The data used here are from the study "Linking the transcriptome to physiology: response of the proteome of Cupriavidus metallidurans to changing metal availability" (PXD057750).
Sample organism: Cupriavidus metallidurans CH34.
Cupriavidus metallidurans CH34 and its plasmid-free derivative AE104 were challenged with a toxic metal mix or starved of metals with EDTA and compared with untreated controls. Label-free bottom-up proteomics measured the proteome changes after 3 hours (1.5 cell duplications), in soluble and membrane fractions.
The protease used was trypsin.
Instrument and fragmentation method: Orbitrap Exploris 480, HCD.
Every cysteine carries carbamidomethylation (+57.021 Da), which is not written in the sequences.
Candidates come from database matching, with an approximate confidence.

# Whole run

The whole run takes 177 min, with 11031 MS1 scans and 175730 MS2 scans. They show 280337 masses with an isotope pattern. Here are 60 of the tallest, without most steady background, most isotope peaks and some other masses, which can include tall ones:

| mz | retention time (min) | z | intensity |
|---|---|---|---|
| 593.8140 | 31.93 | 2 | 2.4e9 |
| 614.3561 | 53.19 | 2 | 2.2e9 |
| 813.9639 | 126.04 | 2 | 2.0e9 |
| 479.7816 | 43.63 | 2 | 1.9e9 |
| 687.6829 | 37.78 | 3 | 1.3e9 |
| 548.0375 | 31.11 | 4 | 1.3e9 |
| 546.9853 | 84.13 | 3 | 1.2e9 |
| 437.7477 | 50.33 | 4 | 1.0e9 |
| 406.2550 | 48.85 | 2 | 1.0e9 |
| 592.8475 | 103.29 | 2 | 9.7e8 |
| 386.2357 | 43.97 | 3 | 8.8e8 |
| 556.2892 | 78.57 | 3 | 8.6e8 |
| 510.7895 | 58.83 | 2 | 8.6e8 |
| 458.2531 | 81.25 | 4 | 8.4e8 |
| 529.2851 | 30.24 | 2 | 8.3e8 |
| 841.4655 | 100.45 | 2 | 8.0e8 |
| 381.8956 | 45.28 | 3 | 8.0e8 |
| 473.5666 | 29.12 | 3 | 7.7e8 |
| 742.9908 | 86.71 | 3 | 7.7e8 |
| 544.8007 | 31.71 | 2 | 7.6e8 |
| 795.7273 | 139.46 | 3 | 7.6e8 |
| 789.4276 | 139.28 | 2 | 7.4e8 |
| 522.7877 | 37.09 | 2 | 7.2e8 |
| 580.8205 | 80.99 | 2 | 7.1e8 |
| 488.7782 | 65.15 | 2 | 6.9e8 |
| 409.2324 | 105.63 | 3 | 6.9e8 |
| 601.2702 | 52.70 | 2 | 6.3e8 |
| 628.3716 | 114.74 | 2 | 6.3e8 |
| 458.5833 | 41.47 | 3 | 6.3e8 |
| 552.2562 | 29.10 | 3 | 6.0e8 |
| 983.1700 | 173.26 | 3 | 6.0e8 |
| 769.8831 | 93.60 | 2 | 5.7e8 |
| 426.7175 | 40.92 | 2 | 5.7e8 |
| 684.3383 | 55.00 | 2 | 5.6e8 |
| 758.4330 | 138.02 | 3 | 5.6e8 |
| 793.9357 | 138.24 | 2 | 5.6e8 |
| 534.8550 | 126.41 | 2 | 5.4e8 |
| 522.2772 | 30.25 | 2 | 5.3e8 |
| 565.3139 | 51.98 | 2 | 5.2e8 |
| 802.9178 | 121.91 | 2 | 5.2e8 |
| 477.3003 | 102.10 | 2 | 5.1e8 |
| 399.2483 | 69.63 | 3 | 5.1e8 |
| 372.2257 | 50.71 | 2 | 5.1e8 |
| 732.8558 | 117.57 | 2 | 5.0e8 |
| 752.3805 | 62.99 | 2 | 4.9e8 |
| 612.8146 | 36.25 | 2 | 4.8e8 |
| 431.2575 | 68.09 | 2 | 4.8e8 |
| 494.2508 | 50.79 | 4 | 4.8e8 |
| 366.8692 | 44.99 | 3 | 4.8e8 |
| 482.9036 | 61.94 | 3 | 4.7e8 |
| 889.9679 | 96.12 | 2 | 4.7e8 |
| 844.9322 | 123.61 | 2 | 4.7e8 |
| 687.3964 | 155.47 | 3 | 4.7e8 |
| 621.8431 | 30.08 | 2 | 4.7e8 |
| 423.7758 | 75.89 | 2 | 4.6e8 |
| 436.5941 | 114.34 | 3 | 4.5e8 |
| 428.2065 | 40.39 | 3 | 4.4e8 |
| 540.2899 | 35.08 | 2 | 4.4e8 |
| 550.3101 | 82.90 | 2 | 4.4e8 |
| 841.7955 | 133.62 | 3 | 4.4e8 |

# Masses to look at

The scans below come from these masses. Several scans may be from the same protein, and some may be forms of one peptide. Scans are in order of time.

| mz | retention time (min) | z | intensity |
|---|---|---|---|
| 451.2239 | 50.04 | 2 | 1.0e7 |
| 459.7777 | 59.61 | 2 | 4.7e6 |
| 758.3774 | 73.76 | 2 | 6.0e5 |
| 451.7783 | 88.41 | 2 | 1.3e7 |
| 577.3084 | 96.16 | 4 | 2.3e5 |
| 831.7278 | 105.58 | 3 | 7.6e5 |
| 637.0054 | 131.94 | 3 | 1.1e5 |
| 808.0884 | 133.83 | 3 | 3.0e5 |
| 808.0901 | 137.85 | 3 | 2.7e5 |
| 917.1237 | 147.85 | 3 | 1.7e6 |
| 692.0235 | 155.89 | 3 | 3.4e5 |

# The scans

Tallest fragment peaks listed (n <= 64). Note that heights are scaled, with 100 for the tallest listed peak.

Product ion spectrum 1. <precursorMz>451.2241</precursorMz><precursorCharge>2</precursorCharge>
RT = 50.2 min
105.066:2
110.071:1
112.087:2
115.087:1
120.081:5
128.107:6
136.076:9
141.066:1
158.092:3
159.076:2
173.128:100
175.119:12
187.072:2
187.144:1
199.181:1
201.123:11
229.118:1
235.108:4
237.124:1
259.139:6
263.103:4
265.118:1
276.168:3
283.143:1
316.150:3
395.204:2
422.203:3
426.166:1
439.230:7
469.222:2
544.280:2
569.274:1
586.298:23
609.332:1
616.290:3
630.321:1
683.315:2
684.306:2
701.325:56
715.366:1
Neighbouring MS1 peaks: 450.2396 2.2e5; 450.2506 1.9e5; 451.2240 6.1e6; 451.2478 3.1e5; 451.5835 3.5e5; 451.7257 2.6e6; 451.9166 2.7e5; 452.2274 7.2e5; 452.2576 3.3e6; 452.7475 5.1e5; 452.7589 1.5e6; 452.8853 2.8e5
Peak identities: 112.087 (Imm-R-NH3) | 120.081 (Imm-F) | 136.076 (Imm-Y) | 158.092 (y1-NH3) | 173.128 (a2) | 175.119 (y1) | 201.123 (b2) | 229.118 (internal ID) | 235.108 (internal DF-CO) | 237.124 (internal YT-CO) | 259.139 (y2-NH3) | 263.103 (internal DF) | 265.118 (internal YT) | 276.168 (y2) | 316.150 (b3) | 422.203 (y3-NH3) | 426.166 (internal DFY) | 439.230 (y3) | 569.274 (y4-NH3) | 586.298 (y4) | 683.315 (y5-H2O) | 701.325 (y5)
Candidate: SIDFYTR, 0.99
Source protein: lactoylglutathione lyase (gloA, Q1LR98)

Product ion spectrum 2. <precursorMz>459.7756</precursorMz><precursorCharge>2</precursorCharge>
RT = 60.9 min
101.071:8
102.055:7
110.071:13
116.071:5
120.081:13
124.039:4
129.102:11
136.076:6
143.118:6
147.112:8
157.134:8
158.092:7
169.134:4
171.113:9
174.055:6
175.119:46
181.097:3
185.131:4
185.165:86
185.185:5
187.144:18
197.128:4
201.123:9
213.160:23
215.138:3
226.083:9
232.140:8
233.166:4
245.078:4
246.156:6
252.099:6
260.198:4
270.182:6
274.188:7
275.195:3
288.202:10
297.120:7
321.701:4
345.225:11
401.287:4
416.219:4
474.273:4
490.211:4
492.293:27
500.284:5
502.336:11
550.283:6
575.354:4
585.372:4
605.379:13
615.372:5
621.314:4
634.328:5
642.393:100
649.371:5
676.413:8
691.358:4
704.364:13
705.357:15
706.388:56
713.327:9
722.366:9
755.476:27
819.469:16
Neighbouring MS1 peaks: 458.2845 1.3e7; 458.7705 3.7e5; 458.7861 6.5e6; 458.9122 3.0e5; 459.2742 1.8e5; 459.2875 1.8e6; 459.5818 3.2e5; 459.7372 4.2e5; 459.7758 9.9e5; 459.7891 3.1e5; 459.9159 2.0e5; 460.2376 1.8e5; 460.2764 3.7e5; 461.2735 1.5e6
Peak identities: 158.092 (y1-NH3) | 175.119 (y1) | 185.165 (a2) | 213.160 (b2) | 270.182 (b3) | 288.202 (y2) | 401.287 (y3) | 502.336 (y4) | 585.372 (y5-CH4SO) | 642.393 (y6-CH4SO) | 649.371 (y5) | 706.388 (y6) | 755.476 (y7-CH4SO) | 819.469 (y7)
Candidate: VLGM[+15.9949]TLLR, 0.99
Source protein: lactoylglutathione lyase (gloA, Q1LR98)
Probably co-isolated: ENALFLGR (2+, m/z 460.25): 232.140 (y2) | 345.225 (y3) | 492.293 (y4) | 605.379 (y5) | 676.413 (y6)

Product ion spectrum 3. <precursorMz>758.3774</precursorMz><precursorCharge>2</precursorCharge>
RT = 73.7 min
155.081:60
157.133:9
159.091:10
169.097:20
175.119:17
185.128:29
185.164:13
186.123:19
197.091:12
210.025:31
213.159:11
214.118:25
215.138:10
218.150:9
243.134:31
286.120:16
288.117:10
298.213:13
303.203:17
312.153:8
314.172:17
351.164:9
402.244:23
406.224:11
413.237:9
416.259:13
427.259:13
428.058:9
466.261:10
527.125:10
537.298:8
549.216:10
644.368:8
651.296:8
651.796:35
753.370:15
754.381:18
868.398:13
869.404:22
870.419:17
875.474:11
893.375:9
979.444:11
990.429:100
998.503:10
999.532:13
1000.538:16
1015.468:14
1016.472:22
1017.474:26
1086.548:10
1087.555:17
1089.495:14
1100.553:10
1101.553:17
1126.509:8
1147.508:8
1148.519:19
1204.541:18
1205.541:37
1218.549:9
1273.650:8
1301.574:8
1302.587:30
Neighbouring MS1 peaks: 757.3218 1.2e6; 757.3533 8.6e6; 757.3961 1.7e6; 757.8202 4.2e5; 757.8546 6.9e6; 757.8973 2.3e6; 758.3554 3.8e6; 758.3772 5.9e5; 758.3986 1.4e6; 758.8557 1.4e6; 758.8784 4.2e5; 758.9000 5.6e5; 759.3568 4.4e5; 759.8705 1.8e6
Peak identities: 157.133 (a2) | 175.119 (y1) | 185.128 (b2) | 298.213 (b3) | 427.259 (b4) | 893.375 (y8) | 990.429 (y9) | 1089.495 (y10) | 1218.549 (y11)
Candidate: IALEVPSAAEACER, 0.90
Source protein: lactoylglutathione lyase (gloA, Q1LR98)

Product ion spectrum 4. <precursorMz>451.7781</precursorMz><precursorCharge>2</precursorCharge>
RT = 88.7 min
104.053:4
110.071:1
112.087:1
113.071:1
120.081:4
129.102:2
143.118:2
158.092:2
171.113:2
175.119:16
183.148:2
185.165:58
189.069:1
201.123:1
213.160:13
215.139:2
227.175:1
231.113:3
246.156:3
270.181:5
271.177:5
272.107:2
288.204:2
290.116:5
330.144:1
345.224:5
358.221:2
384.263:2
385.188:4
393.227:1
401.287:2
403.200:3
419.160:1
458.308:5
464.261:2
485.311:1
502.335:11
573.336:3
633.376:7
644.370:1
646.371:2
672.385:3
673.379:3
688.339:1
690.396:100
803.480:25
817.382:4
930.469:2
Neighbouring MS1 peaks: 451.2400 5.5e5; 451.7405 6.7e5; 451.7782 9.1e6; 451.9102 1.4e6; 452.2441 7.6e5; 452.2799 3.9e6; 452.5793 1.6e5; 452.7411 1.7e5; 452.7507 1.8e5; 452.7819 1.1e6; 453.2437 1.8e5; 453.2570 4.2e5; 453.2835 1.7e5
Against scan 2, the neutral mass is about 16.00 Da lighter. Recurring here: scan 2's b2, b3, y1, y2, y3 and y4. Shifted by that mass: scan 2's y5 to 633.376, y6 to 690.396, y7 to 803.480.
Peak identities: 104.053 (Imm-M) | 112.087 (Imm-R-NH3) | 143.118 (internal LG-CO) | 158.092 (y1-NH3) | 171.113 (internal LG) | 175.119 (y1) | 185.165 (a2) | 189.069 (internal GM) | 213.160 (b2) | 215.139 (internal TL) | 227.175 (internal LL) | 270.181 (b3) | 271.177 (y2-NH3) | 272.107 (internal GMT-H2O) | 288.204 (y2) | 290.116 (internal GMT) | 384.263 (y3-NH3) | 401.287 (y3) | 403.200 (internal LGMT) | 485.311 (y4-NH3) | 502.335 (y4) | 633.376 (y5) | 672.385 (y6-H2O) | 690.396 (y6) | 803.480 (y7)
Candidate: VLGMTLLR, 0.99
Source protein: lactoylglutathione lyase (gloA, Q1LR98)

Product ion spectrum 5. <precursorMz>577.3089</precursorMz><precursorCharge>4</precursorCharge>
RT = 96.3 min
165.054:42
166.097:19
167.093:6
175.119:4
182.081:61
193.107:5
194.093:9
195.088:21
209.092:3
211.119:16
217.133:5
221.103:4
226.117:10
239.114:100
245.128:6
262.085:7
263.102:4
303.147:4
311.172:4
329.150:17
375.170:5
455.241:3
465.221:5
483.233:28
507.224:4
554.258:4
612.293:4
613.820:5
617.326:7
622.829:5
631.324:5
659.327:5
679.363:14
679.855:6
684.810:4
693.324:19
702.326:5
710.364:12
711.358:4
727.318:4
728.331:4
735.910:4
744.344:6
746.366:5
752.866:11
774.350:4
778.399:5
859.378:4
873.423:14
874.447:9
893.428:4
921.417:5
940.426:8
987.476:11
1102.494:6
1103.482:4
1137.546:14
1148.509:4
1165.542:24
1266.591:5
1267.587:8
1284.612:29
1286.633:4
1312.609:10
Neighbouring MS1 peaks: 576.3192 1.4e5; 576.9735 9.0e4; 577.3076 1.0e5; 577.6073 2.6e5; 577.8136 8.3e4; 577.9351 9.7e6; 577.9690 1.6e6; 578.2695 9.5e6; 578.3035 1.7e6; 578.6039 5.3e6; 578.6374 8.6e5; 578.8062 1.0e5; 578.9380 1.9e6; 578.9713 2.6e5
Peak identities: nothing assigned
Candidate: none found

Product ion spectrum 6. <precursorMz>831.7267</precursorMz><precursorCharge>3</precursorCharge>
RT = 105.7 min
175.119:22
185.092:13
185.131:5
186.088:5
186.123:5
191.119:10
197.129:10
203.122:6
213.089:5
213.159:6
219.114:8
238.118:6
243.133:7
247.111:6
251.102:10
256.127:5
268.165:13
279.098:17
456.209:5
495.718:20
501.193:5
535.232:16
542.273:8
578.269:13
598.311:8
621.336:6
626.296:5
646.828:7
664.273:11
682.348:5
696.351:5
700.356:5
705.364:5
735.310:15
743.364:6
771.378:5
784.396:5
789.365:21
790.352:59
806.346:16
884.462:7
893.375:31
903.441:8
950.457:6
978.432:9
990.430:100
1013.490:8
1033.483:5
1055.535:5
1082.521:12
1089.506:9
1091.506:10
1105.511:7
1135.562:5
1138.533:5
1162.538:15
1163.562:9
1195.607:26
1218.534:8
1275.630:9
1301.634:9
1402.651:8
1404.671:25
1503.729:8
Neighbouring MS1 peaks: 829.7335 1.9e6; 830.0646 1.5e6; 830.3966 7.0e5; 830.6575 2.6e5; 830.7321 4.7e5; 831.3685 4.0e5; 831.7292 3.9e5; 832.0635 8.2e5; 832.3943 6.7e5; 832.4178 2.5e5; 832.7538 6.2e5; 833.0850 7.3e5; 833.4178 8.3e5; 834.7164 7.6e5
Against scan 3, the neutral mass is about 977.42 Da heavier. Recurring here: scan 3's y1, y8, y9, y10 and y11. Shifted by that mass: that scan's b2 to 1162.538 (b11 here), b3 to 1275.630 (b12 here), b4 to 1404.671 (b13 here).
Peak identities: 175.119 (y1) | 185.092 (internal PS) | 197.129 (internal VP) | 238.118 (internal PSA-H2O) | 243.133 (internal LE) | 251.102 (a2) | 256.127 (internal PSA) | 279.098 (b2) | 456.209 (internal PSAAE) | 495.718 (y9++) | 535.232 (y4) | 664.273 (y5) | 735.310 (y6) | 743.364 (b14-H2O++) | 806.346 (y7) | 893.375 (y8) | 978.432 (b9) | 990.430 (y9) | 1089.506 (y10) | 1091.506 (b10) | 1162.538 (b11) | 1218.534 (y11) | 1275.630 (b12) | 1402.651 (y13) | 1404.671 (b13) | 1503.729 (b14)
Candidate: YDLGTAYGHIALEVPSAAEACER, 0.99
Source protein: lactoylglutathione lyase (gloA, Q1LR98)
Probably co-isolated: VLDYPTHAANLPVAMIPNCAATR (3+, m/z 832.42): 213.159 (b2) | 578.269 (y5) | 789.365 (y7) | 1033.483 (y9) | 1082.521 (b10) | 1195.607 (b11)

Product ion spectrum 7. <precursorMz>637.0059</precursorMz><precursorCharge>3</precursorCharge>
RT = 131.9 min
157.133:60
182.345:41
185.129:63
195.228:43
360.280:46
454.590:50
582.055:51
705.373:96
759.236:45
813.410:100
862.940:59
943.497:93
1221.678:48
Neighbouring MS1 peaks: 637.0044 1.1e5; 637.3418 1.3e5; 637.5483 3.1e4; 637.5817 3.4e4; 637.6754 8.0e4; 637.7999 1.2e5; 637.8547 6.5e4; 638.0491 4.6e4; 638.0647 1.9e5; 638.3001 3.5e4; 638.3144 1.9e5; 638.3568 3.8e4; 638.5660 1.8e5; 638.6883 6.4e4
Peak identities: 157.133 (a2) | 185.129 (b2) | 705.373 (y12++) | 813.410 (y14++) | 862.940 (y15++) | 943.497 (y9)
Candidate: LAVTDYFRPGEIAGMLR, 0.90
Source protein: Transcriptional regulator, LysR-family (Rmet_3079, Q1LIS5)

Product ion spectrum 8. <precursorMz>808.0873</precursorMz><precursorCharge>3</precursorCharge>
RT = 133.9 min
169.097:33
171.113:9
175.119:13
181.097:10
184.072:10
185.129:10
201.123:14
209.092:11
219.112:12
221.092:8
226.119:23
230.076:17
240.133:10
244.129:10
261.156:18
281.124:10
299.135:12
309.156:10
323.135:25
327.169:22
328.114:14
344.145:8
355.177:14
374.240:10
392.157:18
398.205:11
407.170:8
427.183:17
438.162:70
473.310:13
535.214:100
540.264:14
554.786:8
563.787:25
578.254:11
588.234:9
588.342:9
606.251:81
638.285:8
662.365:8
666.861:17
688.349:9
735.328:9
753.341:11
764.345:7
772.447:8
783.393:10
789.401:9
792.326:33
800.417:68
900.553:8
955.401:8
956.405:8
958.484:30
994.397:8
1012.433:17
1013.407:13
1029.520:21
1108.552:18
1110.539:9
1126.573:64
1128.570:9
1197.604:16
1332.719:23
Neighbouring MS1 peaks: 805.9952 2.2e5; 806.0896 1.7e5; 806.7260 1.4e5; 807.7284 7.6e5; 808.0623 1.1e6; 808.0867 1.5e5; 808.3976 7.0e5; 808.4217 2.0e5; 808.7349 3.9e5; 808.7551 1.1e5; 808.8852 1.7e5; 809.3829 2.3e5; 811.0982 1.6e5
Peak identities: 175.119 (y1) | 299.135 (b4-H2O) | 398.205 (b5-H2O) | 666.861 (y11++) | 900.553 (y7) | 1332.719 (y11)
Candidate: GGTTVIAFVEDPDGYKIELIER, 0.60 or anything else, 0.40
Source protein: lactoylglutathione lyase (gloA, Q1LR98), if the peptide is right

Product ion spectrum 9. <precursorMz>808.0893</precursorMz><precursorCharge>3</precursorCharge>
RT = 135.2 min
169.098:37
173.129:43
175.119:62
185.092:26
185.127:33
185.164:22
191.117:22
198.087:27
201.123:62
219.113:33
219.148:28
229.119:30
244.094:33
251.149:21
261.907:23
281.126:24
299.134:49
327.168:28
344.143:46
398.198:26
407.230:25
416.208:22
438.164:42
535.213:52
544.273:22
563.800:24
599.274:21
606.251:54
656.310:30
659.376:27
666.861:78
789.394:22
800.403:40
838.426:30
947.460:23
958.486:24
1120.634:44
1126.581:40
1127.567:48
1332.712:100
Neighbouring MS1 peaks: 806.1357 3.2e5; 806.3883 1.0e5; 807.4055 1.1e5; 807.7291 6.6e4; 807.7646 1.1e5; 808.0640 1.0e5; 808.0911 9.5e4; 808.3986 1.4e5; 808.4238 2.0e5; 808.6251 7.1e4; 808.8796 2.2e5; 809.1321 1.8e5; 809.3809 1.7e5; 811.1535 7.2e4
Peak identities: 175.119 (y1) | 198.087 (b3-H2O) | 299.134 (b4-H2O) | 344.143 (internal VED) | 398.198 (b5-H2O) | 416.208 (b5) | 659.376 (y5) | 666.861 (y11++) | 838.426 (y14++) | 1120.634 (y9) | 1332.712 (y11)
Candidate: GGTTVIAFVEDPDGYKIELIER, 0.90
Source protein: lactoylglutathione lyase (gloA, Q1LR98)

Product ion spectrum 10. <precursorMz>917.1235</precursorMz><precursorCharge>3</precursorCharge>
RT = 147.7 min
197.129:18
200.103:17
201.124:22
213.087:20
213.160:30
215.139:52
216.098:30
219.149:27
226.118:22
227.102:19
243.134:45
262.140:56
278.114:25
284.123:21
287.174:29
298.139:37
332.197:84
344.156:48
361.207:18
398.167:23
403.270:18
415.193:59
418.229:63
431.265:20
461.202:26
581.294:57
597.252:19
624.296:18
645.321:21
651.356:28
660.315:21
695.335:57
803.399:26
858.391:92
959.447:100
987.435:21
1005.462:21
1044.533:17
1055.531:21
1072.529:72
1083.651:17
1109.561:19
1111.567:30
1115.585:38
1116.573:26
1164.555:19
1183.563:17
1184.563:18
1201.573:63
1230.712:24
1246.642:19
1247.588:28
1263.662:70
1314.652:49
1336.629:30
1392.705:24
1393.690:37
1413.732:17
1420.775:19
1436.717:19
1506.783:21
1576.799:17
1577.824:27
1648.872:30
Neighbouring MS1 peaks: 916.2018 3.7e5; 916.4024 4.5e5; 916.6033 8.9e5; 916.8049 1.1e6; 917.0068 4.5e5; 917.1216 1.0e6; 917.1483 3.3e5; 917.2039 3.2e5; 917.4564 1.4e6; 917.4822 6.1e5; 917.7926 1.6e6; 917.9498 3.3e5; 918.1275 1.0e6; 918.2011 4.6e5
Peak identities: 197.129 (internal LT-H2O) | 213.160 (internal VI) | 215.139 (internal LT) | 227.102 (internal PE) | 243.134 (internal IE) | 262.140 (y2) | 278.114 (internal YN) | 284.123 (internal GPE) | 332.197 (b3) | 361.207 (y3) | 403.270 (a4) | 418.229 (y4) | 431.265 (b4) | 581.294 (y5) | 651.356 (b6) | 695.335 (y6) | 858.391 (y7) | 959.447 (y8) | 1072.529 (y9) | 1164.555 (b11) | 1183.563 (y10-H2O) | 1184.563 (y10-H2O isotope) | 1201.573 (y10) | 1247.588 (b12-H2O) | 1314.652 (y11) | 1336.629 (b13) | 1413.732 (y12)
Candidate: LAFVGYGPETETAVIELTYNYGVDK, 0.99
Source protein: lactoylglutathione lyase (gloA, Q1LR98)

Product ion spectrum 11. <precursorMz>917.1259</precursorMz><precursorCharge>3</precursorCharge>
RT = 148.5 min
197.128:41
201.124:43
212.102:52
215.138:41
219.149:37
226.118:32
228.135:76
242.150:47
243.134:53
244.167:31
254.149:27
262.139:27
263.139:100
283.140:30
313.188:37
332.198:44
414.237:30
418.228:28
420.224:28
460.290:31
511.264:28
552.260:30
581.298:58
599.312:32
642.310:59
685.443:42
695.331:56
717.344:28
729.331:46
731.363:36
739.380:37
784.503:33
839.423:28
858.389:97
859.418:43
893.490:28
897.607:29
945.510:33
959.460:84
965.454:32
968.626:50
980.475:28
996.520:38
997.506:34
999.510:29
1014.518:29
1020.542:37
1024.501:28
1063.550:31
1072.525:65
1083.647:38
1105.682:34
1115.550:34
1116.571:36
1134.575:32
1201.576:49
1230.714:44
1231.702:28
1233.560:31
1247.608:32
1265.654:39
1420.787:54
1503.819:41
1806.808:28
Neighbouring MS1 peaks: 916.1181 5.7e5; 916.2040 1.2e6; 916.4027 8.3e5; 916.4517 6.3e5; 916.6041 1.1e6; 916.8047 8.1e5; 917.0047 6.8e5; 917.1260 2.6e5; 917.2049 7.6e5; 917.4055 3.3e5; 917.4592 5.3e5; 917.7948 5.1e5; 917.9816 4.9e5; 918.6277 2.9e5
The same precursor as scan 10. Shared peaks include that scan's y2, y4, y5, y6, y7, y8, y9 and y10.
Peak identities: 262.139 (y2) | 332.198 (b3) | 418.228 (y4) | 581.298 (y5) | 695.331 (y6) | 858.389 (y7) | 959.460 (y8) | 1072.525 (y9) | 1201.576 (y10) | 1247.608 (b12-H2O)
Candidate: LAFVGYGPETETAVIELTYNYGVDK, 0.90
Source protein: lactoylglutathione lyase (gloA, Q1LR98)

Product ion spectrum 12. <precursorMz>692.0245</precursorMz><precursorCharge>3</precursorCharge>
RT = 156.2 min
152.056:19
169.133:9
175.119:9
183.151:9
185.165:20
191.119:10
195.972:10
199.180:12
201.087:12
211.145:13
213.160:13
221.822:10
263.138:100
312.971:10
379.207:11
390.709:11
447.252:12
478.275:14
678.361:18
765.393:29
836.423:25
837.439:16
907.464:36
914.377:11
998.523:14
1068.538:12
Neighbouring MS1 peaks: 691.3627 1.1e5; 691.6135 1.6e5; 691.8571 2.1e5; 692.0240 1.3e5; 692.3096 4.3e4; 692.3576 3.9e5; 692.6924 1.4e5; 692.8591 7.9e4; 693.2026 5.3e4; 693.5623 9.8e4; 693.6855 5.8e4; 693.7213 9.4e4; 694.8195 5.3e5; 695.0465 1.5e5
Peak identities: nothing assigned
Candidate: no reliable match

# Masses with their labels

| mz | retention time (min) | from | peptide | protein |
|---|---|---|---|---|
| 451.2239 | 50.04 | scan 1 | SIDFYTR | gloA |
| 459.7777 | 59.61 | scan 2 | VLGM[+15.9949]TLLR | gloA |
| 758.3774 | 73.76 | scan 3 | IALEVPSAAEACER | gloA |
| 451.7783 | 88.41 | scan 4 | VLGMTLLR | gloA |
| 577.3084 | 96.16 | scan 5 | unassigned | - |
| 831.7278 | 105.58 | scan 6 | YDLGTAYGHIALEVPSAAEACER | gloA |
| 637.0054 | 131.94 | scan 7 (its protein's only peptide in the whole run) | LAVTDYFRPGEIAGMLR | Transcriptional regulator, LysR-family (Q1LIS5) (rests on one peptide) |
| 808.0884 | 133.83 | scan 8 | GGTTVIAFVEDPDGYKIELIER (uncertain) | gloA, if the peptide is right |
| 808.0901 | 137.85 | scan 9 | GGTTVIAFVEDPDGYKIELIER | gloA |
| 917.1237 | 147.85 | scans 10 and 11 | LAFVGYGPETETAVIELTYNYGVDK | gloA |
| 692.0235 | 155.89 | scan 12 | unassigned | - |

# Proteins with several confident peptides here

- Scans 1, 2, 3, 4, 6, 9, 10 and 11: 6 peptides of lactoylglutathione lyase (gloA, Q1LR98). These scans cover residues 16-30, 41-88 and 105-126 of its 135 residues. Scan 8 may belong here too.